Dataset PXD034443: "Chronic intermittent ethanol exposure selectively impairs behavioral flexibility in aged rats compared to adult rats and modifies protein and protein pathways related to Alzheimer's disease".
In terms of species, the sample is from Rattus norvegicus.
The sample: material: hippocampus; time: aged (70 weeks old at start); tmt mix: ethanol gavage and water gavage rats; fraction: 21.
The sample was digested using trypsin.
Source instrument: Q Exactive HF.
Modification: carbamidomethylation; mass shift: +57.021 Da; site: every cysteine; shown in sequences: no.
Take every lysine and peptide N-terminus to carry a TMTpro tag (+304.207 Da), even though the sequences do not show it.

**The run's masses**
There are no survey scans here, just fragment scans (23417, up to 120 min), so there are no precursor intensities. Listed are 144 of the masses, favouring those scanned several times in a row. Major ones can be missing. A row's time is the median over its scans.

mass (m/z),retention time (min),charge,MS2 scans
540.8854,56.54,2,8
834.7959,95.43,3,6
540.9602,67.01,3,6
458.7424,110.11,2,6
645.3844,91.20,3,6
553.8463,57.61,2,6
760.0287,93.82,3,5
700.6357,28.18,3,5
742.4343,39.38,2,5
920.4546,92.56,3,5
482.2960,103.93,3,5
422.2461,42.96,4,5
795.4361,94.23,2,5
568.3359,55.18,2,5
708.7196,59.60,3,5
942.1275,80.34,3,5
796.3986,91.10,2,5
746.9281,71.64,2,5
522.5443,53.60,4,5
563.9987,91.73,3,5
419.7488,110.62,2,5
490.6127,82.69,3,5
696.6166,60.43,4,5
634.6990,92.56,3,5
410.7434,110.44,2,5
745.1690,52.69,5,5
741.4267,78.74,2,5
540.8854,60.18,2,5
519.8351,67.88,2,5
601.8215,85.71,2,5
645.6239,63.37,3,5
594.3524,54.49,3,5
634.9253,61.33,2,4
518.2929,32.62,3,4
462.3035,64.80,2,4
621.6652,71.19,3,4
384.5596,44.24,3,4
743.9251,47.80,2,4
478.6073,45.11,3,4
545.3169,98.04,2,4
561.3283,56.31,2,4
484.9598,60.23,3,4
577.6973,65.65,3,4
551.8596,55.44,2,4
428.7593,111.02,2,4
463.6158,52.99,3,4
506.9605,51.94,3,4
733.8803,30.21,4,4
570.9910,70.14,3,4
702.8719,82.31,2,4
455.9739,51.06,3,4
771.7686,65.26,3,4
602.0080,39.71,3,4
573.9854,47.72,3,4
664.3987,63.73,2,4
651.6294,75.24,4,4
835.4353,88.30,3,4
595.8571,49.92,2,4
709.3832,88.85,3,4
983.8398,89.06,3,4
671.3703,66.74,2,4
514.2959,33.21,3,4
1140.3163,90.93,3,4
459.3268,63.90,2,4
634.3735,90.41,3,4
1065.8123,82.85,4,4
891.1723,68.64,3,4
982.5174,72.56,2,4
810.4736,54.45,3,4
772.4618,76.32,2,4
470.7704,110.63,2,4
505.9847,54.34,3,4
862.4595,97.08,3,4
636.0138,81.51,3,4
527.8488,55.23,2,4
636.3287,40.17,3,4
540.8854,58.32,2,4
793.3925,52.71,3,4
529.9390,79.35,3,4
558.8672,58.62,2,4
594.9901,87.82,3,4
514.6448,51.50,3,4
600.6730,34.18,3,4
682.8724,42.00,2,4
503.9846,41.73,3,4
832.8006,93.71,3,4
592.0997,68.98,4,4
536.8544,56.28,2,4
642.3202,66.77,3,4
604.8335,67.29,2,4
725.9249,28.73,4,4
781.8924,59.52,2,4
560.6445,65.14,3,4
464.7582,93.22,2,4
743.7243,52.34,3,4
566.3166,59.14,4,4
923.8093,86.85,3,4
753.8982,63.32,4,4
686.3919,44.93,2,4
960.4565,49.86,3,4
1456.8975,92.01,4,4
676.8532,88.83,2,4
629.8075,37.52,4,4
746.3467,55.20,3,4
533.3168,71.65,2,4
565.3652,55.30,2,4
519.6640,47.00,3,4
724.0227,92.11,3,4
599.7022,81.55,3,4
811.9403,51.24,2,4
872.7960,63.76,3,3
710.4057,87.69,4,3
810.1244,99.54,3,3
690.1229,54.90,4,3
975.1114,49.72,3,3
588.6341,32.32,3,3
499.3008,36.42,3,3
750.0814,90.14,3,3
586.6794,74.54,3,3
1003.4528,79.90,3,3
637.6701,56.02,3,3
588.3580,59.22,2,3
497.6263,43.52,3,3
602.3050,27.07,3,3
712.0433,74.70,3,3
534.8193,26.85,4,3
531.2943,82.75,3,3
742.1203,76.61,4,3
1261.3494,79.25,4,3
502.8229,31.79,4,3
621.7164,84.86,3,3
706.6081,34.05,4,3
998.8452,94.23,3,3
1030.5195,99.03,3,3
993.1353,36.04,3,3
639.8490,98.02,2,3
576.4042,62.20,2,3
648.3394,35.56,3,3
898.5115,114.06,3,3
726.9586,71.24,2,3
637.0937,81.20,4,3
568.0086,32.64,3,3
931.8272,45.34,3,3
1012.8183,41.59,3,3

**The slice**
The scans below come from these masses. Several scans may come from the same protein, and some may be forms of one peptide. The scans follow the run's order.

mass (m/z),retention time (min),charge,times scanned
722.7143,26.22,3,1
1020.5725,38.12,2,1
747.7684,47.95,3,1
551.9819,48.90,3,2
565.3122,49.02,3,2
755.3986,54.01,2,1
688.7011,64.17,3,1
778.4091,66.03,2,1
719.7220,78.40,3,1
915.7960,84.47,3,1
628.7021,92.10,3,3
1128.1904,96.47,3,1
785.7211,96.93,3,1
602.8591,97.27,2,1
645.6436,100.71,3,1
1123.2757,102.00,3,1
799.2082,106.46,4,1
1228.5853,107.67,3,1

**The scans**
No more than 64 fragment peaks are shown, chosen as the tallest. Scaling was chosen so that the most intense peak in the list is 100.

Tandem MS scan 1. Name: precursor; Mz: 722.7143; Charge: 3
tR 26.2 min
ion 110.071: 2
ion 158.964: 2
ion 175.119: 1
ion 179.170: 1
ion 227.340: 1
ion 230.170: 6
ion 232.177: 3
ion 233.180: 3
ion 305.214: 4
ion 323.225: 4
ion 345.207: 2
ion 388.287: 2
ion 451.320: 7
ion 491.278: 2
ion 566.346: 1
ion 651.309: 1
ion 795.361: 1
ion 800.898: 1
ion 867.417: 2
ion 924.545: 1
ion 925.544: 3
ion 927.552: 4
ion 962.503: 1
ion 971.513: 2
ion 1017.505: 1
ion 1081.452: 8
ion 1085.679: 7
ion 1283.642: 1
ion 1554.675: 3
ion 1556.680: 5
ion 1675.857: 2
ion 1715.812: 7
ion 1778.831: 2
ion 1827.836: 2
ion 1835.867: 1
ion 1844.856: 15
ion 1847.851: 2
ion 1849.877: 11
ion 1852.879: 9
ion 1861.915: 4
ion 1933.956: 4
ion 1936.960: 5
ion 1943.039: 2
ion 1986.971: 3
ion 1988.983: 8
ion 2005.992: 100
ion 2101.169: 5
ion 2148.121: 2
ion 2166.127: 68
Interpreted peaks: y1 = 451.32, y2 = 566.35, y4 = 1085.68, y11 = 1675.86, b2 = 491.28, b3 = 651.31, b5 = 795.36, b9 = 1081.45, b11++ = 800.90, b12 = 1715.81, p = 2166.13, whole tag = 305.21
Rank 1: GECGSGGGDSKDK - 0.90

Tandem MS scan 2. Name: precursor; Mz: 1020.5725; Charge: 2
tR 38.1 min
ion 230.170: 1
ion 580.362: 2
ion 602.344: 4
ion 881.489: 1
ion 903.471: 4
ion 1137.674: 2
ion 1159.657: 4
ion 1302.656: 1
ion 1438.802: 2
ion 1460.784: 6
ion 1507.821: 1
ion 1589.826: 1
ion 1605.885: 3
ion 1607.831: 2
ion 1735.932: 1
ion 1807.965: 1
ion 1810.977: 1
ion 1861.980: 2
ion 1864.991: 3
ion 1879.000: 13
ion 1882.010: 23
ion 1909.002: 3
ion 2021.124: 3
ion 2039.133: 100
Interpreted peaks: y2 = 580.36, y5 = 881.49, y8 = 1507.82, b5 = 1159.66, b8 = 1460.78, b9 = 1589.83
Rank 1: EVGKDVSDEK with a sodium ion in place of a proton (+21.982 Da) (unlocalised) - 0.40; else something unlisted - 0.60

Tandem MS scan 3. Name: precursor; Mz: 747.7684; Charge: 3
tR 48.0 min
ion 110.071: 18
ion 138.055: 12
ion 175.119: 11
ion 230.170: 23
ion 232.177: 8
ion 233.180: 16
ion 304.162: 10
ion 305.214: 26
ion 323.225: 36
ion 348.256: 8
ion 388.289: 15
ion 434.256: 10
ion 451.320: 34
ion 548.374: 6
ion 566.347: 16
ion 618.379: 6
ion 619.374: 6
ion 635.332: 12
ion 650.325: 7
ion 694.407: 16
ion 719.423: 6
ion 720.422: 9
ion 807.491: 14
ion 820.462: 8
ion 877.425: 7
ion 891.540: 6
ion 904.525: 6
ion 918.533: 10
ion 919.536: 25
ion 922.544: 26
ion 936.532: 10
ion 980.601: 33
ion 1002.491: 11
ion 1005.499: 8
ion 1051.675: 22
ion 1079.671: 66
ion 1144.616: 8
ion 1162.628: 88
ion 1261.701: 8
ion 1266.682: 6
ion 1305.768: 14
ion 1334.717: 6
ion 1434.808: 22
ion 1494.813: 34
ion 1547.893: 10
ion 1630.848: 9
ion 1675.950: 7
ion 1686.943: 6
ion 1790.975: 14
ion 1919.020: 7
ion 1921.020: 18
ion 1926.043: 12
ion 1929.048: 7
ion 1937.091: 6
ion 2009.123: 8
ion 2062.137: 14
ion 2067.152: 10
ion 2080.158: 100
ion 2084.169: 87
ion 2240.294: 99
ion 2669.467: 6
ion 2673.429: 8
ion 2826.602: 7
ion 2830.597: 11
Interpreted peaks: y1 = 451.32, y2 = 566.35, y3 = 694.41, y4 = 807.49, y5 = 936.53, y7 = 1162.63, y8 = 1261.70, y10++ = 904.53, b1 = 434.26, b3 = 980.60, b4 = 1079.67, b6 = 1305.77, b7 = 1434.81, b8 = 1547.89, b9 = 1675.95, b10 = 1790.98, y7-H2O = 1144.62, a4 = 1051.68, whole tag = 305.21
Rank 1: ENKVPEELQDK - 0.99

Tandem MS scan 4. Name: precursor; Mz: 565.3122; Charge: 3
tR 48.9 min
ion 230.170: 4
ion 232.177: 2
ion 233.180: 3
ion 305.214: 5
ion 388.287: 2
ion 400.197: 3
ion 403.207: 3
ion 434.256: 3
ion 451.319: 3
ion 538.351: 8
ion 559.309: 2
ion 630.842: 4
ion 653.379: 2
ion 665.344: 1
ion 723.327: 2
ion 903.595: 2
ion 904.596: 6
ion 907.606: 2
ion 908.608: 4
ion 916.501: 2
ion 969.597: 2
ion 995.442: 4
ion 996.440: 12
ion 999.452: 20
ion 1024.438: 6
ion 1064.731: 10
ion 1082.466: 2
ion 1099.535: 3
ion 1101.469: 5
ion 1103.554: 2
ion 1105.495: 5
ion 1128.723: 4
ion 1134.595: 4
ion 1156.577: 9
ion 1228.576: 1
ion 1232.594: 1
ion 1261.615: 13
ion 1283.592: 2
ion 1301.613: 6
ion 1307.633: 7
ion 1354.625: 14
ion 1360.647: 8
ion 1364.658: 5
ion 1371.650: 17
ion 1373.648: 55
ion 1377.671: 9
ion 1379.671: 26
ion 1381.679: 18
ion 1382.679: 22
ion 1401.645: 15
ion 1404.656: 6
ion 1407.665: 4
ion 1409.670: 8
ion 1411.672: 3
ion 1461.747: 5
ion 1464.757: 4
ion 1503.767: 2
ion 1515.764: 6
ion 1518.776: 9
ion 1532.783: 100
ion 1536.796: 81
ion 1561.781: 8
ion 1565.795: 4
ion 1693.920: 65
Interpreted peaks: none
Rank 1: none found

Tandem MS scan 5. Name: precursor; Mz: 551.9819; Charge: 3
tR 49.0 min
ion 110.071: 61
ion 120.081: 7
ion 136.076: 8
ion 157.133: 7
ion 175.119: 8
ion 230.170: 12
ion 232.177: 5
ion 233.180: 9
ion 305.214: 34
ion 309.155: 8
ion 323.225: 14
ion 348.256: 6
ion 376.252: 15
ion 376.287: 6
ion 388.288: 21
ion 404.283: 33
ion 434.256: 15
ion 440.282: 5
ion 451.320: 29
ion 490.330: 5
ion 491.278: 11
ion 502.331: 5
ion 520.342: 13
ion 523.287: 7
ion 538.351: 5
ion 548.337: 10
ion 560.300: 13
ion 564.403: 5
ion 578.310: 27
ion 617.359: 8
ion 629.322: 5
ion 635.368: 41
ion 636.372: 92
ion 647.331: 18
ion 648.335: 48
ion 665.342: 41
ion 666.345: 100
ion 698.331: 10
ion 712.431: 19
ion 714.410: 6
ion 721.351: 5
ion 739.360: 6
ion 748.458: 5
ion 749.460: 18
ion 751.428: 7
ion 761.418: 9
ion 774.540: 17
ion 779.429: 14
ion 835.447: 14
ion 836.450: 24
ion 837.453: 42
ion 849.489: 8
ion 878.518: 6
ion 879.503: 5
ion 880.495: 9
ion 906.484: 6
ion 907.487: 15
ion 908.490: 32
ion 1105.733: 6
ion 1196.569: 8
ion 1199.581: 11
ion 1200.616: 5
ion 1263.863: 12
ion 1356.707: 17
Interpreted peaks: y1 = 451.32, y2 = 520.34, y3 = 635.37, y4 = 748.46, b1 = 434.26, b2 = 491.28, b3 = 578.31, b4 = 665.34, b6 = 835.45, b7 = 906.48, y2-H2O = 502.33, y3-H2O = 617.36, b3-H2O = 560.30, b4-H2O = 647.33, whole tag = 305.21
Rank 1: EGSSIGAIDS(-h2o)K - 0.80; else EGSSIGAID(-h2o)SK - 0.05

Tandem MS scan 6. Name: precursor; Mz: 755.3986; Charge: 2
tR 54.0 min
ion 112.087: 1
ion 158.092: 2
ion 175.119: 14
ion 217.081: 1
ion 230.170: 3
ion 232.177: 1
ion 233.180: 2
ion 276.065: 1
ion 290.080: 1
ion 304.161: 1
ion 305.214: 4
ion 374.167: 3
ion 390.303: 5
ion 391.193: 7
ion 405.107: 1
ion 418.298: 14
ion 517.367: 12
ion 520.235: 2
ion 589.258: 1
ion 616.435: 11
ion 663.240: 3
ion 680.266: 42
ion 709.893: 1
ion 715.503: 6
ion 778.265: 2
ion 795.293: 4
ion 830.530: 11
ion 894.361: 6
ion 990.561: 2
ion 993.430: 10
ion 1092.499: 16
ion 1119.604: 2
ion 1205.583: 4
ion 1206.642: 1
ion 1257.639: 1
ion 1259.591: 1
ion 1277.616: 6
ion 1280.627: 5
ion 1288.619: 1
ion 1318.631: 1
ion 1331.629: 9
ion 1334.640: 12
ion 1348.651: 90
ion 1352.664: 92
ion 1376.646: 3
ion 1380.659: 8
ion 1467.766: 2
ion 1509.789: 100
Interpreted peaks: y1 = 175.12, y2 = 304.16, y3 = 391.19, y4 = 520.24, y5 = 680.27, y6 = 795.29, y7 = 894.36, y8 = 993.43, y9 = 1092.50, b1 = 418.30, b2 = 517.37, b3 = 616.44, b4 = 715.50, b5 = 830.53, b6 = 990.56, b7 = 1119.60, b8 = 1206.64, y1-NH3 = 158.09, y3-NH3 = 374.17, y5-NH3 = 663.24, y6-NH3 = 778.27, a1 = 390.30, p = 1509.79, int DCE = 405.11, R-NH3 immonium = 112.09, whole tag = 305.21
Rank 1: LVVVDCESER - 0.99

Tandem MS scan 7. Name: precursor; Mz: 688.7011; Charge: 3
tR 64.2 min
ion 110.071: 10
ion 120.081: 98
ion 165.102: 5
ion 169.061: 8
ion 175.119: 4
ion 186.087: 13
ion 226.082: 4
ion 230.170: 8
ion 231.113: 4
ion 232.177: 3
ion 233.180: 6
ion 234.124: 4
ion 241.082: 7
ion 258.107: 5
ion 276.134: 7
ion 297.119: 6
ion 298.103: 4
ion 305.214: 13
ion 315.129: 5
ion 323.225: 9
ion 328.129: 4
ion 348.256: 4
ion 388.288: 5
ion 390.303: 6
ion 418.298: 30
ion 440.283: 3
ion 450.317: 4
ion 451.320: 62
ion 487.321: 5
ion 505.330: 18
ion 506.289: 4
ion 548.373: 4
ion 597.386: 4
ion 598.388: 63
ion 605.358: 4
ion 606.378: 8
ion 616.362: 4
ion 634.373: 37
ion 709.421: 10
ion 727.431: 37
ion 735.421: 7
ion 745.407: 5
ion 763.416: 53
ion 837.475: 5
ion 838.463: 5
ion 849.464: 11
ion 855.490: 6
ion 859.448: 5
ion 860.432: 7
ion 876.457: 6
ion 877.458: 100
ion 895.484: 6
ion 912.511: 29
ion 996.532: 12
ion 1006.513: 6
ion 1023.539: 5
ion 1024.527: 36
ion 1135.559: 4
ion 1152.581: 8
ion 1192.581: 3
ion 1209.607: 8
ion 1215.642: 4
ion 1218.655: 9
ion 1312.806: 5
Interpreted peaks: y1 = 451.32, y2 = 598.39, y3 = 727.43, y4 = 855.49, y5 = 912.51, b1 = 418.30, b2 = 505.33, b3 = 634.37, b4 = 763.42, b5 = 877.46, b6 = 1024.53, b7 = 1152.58, b8 = 1209.61, y3-H2O = 709.42, y4-H2O = 837.48, y4-NH3 = 838.46, y5-NH3 = 895.48, y6-NH3 = 1023.54, b2-H2O = 487.32, b3-H2O = 616.36, b4-H2O = 745.41, b5-H2O = 859.45, b5-NH3 = 860.43, b6-H2O = 1006.51, b7-NH3 = 1135.56, b8-NH3 = 1192.58, a1 = 390.30, a3 = 606.38, a4 = 735.42, a5 = 849.46, a6 = 996.53, int QG = 186.09, int QE = 258.11, int FQ = 276.13, int GQE-H2O = 297.12, int GQE = 315.13, F immonium = 120.08, whole tag = 305.21
Rank 1: LSEENFQGQEFK - 0.99

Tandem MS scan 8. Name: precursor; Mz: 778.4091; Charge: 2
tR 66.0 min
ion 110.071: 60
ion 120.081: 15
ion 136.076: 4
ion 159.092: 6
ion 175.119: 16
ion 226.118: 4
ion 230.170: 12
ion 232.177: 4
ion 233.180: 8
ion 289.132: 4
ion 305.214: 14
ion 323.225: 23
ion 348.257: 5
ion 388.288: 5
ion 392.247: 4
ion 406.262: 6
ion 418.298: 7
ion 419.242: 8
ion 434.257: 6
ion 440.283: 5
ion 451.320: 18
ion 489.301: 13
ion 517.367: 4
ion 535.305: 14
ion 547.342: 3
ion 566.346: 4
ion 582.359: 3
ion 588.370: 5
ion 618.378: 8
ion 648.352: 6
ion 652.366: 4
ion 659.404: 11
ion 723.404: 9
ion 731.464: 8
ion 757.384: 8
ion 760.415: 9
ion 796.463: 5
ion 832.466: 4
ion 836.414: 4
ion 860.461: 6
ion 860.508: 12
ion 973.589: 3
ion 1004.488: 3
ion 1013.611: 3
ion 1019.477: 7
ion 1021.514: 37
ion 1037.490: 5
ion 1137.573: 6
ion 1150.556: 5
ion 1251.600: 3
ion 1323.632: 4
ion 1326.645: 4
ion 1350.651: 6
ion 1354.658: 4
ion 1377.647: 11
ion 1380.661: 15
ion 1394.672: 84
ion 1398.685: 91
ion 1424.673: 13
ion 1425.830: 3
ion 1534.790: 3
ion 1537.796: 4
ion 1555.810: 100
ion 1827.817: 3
Interpreted peaks: y1 = 175.12, y3 = 419.24, y8 = 1021.51, y9 = 1150.56, b1 = 406.26, b2 = 535.31, b4 = 760.42, b7 = 1137.57, y2-NH3 = 289.13, y8-NH3 = 1004.49, p = 1555.81, F immonium = 120.08, whole tag = 305.21
Rank 1: TEPQFTELMR - 0.99

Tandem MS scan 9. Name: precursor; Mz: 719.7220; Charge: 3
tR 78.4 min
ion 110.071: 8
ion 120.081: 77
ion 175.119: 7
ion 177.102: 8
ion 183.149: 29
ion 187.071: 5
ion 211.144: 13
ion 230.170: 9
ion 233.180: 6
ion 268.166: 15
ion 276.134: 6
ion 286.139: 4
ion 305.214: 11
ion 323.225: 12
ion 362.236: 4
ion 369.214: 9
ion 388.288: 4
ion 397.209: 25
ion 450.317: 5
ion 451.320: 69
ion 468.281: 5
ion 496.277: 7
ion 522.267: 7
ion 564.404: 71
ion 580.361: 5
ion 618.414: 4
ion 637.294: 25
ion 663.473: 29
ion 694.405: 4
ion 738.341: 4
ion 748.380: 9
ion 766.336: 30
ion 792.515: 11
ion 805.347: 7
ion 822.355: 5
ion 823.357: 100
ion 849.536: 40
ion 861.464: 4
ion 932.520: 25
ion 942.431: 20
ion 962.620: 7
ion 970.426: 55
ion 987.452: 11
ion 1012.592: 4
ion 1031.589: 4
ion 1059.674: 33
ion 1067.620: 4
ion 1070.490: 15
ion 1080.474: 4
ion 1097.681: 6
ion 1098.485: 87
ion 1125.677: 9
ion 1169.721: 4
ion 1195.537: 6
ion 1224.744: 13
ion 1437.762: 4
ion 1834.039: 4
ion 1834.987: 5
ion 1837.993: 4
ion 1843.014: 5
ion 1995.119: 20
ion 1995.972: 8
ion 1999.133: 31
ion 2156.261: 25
Interpreted peaks: y1 = 451.32, y2 = 564.40, y3 = 663.47, y4 = 792.52, y5 = 849.54, y6 = 962.62, y7 = 1059.67, b1 = 362.24, b2 = 522.27, b3 = 637.29, b4 = 766.34, b5 = 823.36, b6 = 970.43, b7 = 1098.49, b8 = 1195.54, y8-H2O = 1169.72, b5-H2O = 805.35, b7-H2O = 1080.47, a4 = 738.34, a6 = 942.43, a7 = 1070.49, int PL-CO = 183.15, int EG = 187.07, int PL = 211.14, int PLG = 268.17, int FQ = 276.13, int GEV = 286.14, int PLGE = 397.21, int PLGEV = 496.28, F immonium = 120.08, whole tag = 305.21
Rank 1: GCDEGFQPLGEVIK - 0.99

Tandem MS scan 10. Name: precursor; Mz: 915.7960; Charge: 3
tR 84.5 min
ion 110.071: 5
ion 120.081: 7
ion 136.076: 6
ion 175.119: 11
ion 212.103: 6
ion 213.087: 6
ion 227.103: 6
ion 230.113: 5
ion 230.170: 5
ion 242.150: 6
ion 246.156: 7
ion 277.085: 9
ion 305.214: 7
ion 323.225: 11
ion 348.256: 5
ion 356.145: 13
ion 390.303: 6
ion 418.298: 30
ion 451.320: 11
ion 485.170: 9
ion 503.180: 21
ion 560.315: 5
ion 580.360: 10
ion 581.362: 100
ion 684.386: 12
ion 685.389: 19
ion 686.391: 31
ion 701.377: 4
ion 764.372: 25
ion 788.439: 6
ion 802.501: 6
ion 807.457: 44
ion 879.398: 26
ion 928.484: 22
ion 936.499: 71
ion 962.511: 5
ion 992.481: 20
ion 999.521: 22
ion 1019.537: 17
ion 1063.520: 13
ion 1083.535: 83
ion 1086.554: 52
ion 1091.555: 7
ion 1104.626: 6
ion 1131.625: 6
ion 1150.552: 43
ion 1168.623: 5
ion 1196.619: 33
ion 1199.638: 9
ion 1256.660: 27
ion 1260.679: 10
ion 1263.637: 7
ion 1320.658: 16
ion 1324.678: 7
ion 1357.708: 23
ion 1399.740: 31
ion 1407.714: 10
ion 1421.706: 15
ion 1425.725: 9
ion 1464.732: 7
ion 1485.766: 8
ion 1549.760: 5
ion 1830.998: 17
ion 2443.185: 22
Interpreted peaks: y1 = 175.12, y2 = 246.16, y5 = 560.32, y7 = 764.37, y8 = 879.40, y9 = 992.48, y10 = 1063.52, y11 = 1150.55, y12 = 1263.64, y13 = 1320.66, y14 = 1421.71, y15 = 1549.76, b1 = 418.30, b2 = 581.36, b4 = 807.46, b5 = 936.50, b6 = 1083.54, b7 = 1196.62, b8 = 1324.68, b9 = 1425.73, y9-CH4SO = 928.48, y10-CH4SO = 999.52, y11-CH4SO = 1086.55, y12-CH4SO = 1199.64, y13-CH4SO = 1256.66, y14-CH4SO = 1357.71, y15-CH4SO = 1485.77, b6-CH4SO = 1019.54, b8-CH4SO = 1260.68, b9-H2O = 1407.71, b10-H2O = 1464.73, a1 = 390.30, a7 = 1168.62, int QT-H2O = 212.10, int PE = 227.10, int QT = 230.11, int IQ = 242.15, int EM(ox) = 277.09, int PEE = 356.15, int PEEM(ox) = 503.18, Y immonium = 136.08, whole tag = 305.21
Rank 1: IYPEEM(ox)IQTGISAIDGM(ox)NSIAR - 0.99

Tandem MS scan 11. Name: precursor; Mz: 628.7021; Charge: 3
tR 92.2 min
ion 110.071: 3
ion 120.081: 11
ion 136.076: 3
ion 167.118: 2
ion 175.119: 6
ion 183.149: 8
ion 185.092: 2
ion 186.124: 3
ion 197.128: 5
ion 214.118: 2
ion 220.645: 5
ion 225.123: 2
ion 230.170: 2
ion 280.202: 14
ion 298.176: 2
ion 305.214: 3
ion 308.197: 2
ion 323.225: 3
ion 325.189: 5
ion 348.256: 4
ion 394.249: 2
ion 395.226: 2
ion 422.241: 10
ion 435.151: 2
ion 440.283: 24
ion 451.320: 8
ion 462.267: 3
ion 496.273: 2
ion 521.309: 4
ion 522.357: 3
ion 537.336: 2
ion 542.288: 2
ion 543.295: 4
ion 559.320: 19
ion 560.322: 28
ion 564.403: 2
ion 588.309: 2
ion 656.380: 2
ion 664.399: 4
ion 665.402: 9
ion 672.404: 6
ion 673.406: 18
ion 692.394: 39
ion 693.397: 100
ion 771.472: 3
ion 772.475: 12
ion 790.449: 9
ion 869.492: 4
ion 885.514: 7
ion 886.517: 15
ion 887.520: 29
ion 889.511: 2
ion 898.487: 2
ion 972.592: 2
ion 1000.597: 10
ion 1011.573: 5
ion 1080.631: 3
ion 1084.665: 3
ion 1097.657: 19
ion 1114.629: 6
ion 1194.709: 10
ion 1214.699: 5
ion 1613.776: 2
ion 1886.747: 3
Interpreted peaks: y1 = 175.12, y4 = 462.27, y5 = 559.32, y6 = 672.40, y7 = 771.47, y8 = 885.51, b3 = 692.39, y5-NH3 = 542.29, a3 = 664.40, Y immonium = 136.08, whole tag = 305.21
Rank 1: Q(-nh3)IYPPINVLPSLSR - 0.70; else something unlisted - 0.30

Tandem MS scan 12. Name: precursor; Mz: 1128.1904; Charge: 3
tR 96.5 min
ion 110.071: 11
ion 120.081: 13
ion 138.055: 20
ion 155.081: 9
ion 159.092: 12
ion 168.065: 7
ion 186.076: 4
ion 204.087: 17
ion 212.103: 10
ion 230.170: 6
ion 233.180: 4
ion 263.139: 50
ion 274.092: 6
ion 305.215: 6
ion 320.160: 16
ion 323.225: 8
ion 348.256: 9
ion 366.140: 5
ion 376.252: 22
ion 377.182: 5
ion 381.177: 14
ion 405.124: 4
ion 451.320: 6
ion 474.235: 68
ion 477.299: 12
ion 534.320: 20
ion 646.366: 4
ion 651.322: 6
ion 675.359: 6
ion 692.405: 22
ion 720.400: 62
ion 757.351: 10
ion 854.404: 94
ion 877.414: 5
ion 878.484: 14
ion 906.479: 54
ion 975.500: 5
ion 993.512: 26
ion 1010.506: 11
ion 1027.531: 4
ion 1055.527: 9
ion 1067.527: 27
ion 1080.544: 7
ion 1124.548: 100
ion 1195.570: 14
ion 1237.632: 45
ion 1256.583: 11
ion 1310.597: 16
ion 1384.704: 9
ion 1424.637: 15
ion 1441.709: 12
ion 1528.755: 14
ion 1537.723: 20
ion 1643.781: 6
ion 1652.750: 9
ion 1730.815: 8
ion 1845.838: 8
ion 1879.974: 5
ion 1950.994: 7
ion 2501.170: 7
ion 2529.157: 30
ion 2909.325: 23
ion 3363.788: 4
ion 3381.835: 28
Interpreted peaks: y2 = 263.14, y3 = 320.16, y4 = 377.18, y5 = 474.24, y8 = 757.35, y9 = 854.40, y10 = 1010.51, y11 = 1067.53, y12 = 1124.55, y13 = 1237.63, y14 = 1384.70, y15 = 1441.71, y16 = 1528.76, y17 = 1643.78, y18 = 1730.82, y19 = 1845.84, b1 = 376.25, b2 = 477.30, b3 = 534.32, b4 = 720.40, b5 = 906.48, b6 = 993.51, b7 = 1080.54, b8 = 1195.57, b9 = 1310.60, b10 = 1424.64, b11 = 1537.72, b12 = 1652.75, b21 = 2529.16, b25 = 2909.33, b6-H2O = 975.50, a1 = 348.26, a4 = 692.41, a5 = 878.48, a21 = 2501.17, int PG = 155.08, int PGG = 212.10, int PPGE = 381.18, int SSDD = 405.12, F immonium = 120.08, W immonium = 159.09, whole tag = 305.22
Rank 1: ATGWWSSDDNLDSDSGFLGGRPPGEPGGPF - 0.99

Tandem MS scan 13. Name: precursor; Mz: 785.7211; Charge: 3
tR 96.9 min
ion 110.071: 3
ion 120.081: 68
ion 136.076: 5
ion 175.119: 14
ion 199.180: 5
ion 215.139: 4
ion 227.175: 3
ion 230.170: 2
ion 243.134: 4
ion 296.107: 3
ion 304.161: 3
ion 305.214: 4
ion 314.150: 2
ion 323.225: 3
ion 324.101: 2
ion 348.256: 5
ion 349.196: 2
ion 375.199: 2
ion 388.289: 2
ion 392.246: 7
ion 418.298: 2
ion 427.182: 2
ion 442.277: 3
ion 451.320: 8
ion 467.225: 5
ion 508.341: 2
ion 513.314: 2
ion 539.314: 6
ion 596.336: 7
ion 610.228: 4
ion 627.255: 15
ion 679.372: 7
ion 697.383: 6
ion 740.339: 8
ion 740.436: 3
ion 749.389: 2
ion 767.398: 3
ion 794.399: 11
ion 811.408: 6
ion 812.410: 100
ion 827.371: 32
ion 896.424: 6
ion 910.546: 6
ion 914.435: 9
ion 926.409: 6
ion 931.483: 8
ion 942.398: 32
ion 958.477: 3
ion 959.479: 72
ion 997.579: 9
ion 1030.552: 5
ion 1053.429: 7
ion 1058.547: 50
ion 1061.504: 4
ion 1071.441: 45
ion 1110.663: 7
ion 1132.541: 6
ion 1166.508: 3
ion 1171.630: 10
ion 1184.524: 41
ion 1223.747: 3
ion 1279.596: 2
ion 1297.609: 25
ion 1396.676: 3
Interpreted peaks: y1 = 175.12, y2 = 304.16, y3 = 467.23, y4 = 627.26, y5 = 740.34, y6 = 827.37, y7 = 942.40, y8 = 1071.44, y9 = 1184.52, y10 = 1297.61, y11 = 1396.68, b1 = 392.25, b2 = 539.31, b3 = 596.34, b4 = 697.38, b5 = 812.41, b6 = 959.48, b7 = 1058.55, b8 = 1171.63, y4-NH3 = 610.23, y8-H2O = 1053.43, y9-H2O = 1166.51, y10-H2O = 1279.60, b4-H2O = 679.37, b5-H2O = 794.40, a6 = 931.48, a7 = 1030.55, int IL-CO = 199.18, int LE-CO = 215.14, int IL = 227.18, int LE = 243.13, int CY-CO = 296.11, int CY = 324.10, F immonium = 120.08, Y immonium = 136.08, whole tag = 305.21
Rank 1: SFGTDFVILEDSICYER - 0.99
Looks chimeric with: NFNSM(ox)FAIISGLNLAPVAR, 3+, precursor 785.77. Ions: y4 = 442.28, y5 = 513.31, y7 = 740.44, b4 = 767.40, y9 = 910.55, b5 = 914.44, y10 = 997.58, b6 = 1061.50, y11 = 1110.66, b7 = 1132.54, y12 = 1223.75

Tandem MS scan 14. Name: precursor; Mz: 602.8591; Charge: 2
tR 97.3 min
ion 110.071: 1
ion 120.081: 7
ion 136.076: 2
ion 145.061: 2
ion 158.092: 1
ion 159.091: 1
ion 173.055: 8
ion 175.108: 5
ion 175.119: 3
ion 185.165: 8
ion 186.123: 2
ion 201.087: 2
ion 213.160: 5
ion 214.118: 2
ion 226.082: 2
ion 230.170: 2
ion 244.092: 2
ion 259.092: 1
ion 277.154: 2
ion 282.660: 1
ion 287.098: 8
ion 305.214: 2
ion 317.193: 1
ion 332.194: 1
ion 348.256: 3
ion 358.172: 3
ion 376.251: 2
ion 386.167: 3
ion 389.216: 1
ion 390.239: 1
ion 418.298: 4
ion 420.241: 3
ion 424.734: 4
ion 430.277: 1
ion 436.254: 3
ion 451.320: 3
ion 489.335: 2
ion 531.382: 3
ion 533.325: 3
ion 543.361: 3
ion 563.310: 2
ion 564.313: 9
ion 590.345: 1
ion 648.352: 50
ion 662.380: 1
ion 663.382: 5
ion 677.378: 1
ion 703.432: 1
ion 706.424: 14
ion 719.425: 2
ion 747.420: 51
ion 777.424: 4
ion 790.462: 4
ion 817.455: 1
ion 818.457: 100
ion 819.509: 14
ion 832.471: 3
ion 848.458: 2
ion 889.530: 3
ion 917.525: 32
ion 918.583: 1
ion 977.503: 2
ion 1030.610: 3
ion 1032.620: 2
Interpreted peaks: y2 = 175.11, b1 = 420.24, b2 = 533.33, b3 = 648.35, b4 = 747.42, b5 = 818.46, b6 = 917.53, b7 = 1030.61, a4 = 719.43, a5 = 790.46, a6 = 889.53, int VL-CO = 185.17, int VL = 213.16, whole tag = 305.21
Rank 1: DLDVAVLVG - 0.99

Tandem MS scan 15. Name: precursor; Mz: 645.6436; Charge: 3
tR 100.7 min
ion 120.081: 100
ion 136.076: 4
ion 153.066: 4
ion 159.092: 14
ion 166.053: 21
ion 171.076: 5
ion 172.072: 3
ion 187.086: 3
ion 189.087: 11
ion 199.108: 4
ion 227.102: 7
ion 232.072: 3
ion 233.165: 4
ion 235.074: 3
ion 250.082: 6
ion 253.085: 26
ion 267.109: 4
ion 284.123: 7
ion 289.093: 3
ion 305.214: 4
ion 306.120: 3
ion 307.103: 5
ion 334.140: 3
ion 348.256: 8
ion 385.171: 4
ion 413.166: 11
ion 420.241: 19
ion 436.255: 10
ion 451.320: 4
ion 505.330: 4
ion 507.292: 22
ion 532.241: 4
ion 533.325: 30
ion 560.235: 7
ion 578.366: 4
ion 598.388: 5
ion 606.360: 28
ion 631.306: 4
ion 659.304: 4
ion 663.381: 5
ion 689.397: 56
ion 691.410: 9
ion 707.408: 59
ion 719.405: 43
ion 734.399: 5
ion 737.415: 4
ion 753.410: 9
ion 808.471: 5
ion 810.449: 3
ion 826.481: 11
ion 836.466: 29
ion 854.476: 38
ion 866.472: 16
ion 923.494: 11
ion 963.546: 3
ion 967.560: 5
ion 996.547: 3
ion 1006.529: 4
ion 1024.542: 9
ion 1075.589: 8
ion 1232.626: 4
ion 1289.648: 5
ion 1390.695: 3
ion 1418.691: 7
Interpreted peaks: y1 = 166.05, y2 = 253.09, b1 = 420.24, b2 = 533.33, b3 = 719.41, b4 = 866.47, b5 = 923.49, b6 = 1024.54, y2-CH4SO = 189.09, y2-H2O = 235.07, y3-H2O = 334.14, b6-H2O = 1006.53, b8-H2O = 1232.63, b9-H2O = 1289.65, b10-H2O = 1418.69, a2 = 505.33, a3 = 691.41, a6 = 996.55, int TP = 199.11, int PE = 227.10, int PEG = 284.12, int GTPE = 385.17, int PEGE = 413.17, int PEGEF = 560.24, int PEGEFV = 659.30, F immonium = 120.08, W immonium = 159.09, whole tag = 305.21
Rank 1: DIWFGTPEGEFVSM(ox) - 0.99

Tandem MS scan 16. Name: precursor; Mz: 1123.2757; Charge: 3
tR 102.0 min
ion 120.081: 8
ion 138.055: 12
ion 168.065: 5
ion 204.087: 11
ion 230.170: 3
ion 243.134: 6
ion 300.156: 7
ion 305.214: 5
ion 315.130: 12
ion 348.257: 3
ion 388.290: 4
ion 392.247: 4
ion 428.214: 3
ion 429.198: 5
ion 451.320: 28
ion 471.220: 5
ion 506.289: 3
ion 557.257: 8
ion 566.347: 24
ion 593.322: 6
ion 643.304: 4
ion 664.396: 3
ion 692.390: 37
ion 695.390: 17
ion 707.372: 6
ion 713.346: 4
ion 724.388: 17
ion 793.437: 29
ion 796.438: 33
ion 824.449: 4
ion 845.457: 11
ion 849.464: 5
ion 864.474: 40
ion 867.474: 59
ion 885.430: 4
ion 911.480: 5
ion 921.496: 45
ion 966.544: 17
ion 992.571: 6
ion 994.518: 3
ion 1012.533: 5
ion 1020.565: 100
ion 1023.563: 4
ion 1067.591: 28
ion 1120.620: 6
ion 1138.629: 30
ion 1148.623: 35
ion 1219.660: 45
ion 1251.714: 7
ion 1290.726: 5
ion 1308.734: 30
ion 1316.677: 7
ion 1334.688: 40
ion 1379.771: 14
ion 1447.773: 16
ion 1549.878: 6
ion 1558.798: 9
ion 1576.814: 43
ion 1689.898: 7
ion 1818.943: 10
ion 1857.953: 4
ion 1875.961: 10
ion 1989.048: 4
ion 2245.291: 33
Interpreted peaks: y1 = 451.32, y2 = 566.35, y3 = 695.39, y4 = 796.44, y5 = 867.47, y6 = 966.54, y7 = 1067.59, y8 = 1138.63, y9 = 1251.71, y10 = 1308.73, y11 = 1379.77, y13 = 1549.88, b1 = 392.25, b2 = 506.29, b3 = 593.32, b4 = 692.39, b5 = 793.44, b6 = 864.47, b7 = 921.50, b8 = 1020.57, b9 = 1148.62, b10 = 1219.66, b11 = 1334.69, b12 = 1447.77, b13 = 1576.81, b14 = 1689.90, b15 = 1818.94, b16 = 1875.96, b17 = 1989.05, y5-H2O = 849.46, y8-H2O = 1120.62, y10-H2O = 1290.73, b11-H2O = 1316.68, b13-H2O = 1558.80, b16-H2O = 1857.95, a4 = 664.40, a8 = 992.57, int LE = 243.13, int ADL = 300.16, int QAD = 315.13, int QADL = 428.21, int ADLE = 429.20, whole tag = 305.21
Rank 1: SNSVTAGVQADLELEGLAGLATVATEDK - 0.99

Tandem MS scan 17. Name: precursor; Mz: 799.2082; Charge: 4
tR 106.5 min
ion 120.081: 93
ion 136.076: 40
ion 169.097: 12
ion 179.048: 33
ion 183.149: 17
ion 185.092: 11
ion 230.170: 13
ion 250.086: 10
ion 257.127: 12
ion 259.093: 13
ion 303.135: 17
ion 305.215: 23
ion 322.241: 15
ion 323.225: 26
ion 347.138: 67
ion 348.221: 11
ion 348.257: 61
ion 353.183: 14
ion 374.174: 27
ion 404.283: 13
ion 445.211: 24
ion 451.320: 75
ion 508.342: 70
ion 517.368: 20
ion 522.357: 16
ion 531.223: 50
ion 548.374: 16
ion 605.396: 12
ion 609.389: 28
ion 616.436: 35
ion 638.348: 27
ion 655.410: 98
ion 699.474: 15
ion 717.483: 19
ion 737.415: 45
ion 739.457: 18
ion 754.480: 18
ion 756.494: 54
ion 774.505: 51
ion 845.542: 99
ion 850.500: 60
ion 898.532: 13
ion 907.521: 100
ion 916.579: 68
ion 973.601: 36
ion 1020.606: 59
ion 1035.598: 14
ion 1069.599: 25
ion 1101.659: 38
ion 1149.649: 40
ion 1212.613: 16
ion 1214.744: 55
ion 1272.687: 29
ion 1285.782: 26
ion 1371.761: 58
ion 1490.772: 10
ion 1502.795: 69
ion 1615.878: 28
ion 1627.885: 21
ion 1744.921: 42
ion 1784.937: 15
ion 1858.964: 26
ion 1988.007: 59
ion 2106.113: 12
Interpreted peaks: y1 = 451.32, y2 = 508.34, y3 = 655.41, y4 = 754.48, y6 = 898.53, y8 = 1069.60, b1 = 404.28, b2 = 517.37, b3 = 616.44, b4 = 717.48, b5 = 774.51, b6 = 845.54, b7 = 916.58, b8 = 973.60, b9 = 1101.66, b10 = 1214.74, b11 = 1285.78, b4-H2O = 699.47, b5-H2O = 756.49, int AGQ = 257.13, F immonium = 120.08, Y immonium = 136.08, whole tag = 305.22
Rank 1: VLVTGAAGQIAYSLLYSIGNGSVFGK - 0.99

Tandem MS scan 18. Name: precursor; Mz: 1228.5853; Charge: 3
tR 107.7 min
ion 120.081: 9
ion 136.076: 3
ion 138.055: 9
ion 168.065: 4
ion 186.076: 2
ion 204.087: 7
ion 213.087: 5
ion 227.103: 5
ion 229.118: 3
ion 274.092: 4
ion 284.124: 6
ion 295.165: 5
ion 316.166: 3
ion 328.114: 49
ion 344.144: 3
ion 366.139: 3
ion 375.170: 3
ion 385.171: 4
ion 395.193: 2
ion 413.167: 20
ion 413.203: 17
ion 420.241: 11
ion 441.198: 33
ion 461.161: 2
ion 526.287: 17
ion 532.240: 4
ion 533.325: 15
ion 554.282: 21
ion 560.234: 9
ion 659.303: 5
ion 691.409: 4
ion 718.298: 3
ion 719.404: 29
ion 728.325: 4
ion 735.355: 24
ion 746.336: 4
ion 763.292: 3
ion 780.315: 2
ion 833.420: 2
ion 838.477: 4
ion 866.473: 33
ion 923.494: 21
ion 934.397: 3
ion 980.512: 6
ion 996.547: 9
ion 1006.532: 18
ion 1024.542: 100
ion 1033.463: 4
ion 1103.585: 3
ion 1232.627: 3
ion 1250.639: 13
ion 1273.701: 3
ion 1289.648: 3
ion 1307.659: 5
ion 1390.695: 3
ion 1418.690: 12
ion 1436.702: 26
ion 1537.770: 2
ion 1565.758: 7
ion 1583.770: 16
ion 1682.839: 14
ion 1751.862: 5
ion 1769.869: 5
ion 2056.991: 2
Compared with scan 15, the neutral mass is about 1748.83 Da heavier. The peaks in common include that scan's b1, b2, b3, b4, b5 and b6.
Interpreted peaks: y2 = 295.17, y6 = 735.36, b1 = 420.24, b2 = 533.33, b3 = 719.40, b4 = 866.47, b5 = 923.49, b6 = 1024.54, b8 = 1250.64, b9 = 1307.66, b10 = 1436.70, b11 = 1583.77, b12 = 1682.84, b13 = 1769.87, b16 = 2056.99, b6-H2O = 1006.53, b7-H2O = 1103.59, b8-H2O = 1232.63, b9-H2O = 1289.65, b10-H2O = 1418.69, b11-H2O = 1565.76, b13-H2O = 1751.86, a3 = 691.41, a4 = 838.48, a6 = 996.55, int PD = 213.09, int PE = 227.10, int DL = 229.12, int PEG = 284.12, int PDD = 328.11, int DDL = 344.14, int VSMG = 375.17, int GTPE = 385.17, int PEGE = 413.17, int PDDL = 441.20, int PDDLL = 554.28, int PEGEF = 560.23, int PEGEFV = 659.30, F immonium = 120.08, Y immonium = 136.08
Rank 1: DIWFGTPEGEFVSMGVISDGNSYGVPDDLLY - 0.99

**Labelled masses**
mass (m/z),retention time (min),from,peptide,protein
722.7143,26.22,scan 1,GECGSGGGDSKDK,Gria1 (or a close relative)
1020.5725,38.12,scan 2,EVGKDVSDEK + a sodium ion in place of a proton (+21.982 Da) (site open) (only a guess),"Cs, if the peptide is right"
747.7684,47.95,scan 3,ENKVPEELQDK,Gigyf1
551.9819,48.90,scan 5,EGSSIGAIDS(-h2o)K (site uncertain),Cs
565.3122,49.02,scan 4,not assigned,-
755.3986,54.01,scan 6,LVVVDCESER,Gria1
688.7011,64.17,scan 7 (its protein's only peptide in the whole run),LSEENFQGQEFK,Mtr (rests on one peptide)
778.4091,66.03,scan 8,TEPQFTELMR,Cs
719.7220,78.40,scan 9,GCDEGFQPLGEVIK,Gigyf1
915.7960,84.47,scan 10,IYPEEM(ox)IQTGISAIDGM(ox)NSIAR,Atp6v1b2
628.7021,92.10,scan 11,Q(-nh3)IYPPINVLPSLSR (uncertain),"Atp6v1b2, if the peptide is right"
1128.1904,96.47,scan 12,ATGWWSSDDNLDSDSGFLGGRPPGEPGGPF,Dlgap3
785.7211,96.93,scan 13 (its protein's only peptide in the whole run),SFGTDFVILEDSICYER,Dpy19l3 (rests on one peptide)
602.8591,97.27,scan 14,DLDVAVLVG,Mdh1
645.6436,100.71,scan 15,DIWFGTPEGEFVSM(ox),Mdh1
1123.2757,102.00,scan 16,SNSVTAGVQADLELEGLAGLATVATEDK,Dlgap3
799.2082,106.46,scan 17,VLVTGAAGQIAYSLLYSIGNGSVFGK,Mdh1
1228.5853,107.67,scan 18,DIWFGTPEGEFVSMGVISDGNSYGVPDDLLY,Mdh1

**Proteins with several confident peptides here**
- Scans 1 and 6: 2 peptides of Glutamate receptor 1 (Gria1, P19490). These scans cover residues 199-208 and 785-797 of its 907 residues. 1 of the peptides could also come from a close relative.
- Scans 3 and 9: 2 peptides of GRB10 interacting GYF protein 1 (Gigyf1, A0ABK0LD97). These scans cover residues 53-63 and 558-571 of its 1088 residues.
- Scans 5 and 8: 2 peptides of Citrate synthase, mitochondrial (Cs, Q8VHF5). These scans cover residues 223-233 and 247-256 of its 466 residues. Scan 2 may belong here too.
- Scans 12 and 16: 2 peptides of Disks large-associated protein 3 (Dlgap3, P97838). These scans cover residues 256-285 and 672-699 of its 977 residues.
- Scans 14, 15, 17 and 18: 4 peptides of Malate dehydrogenase, cytoplasmic (Mdh1, O88989). These scans cover residues 7-32, 80-88 and 256-286 of its 334 residues.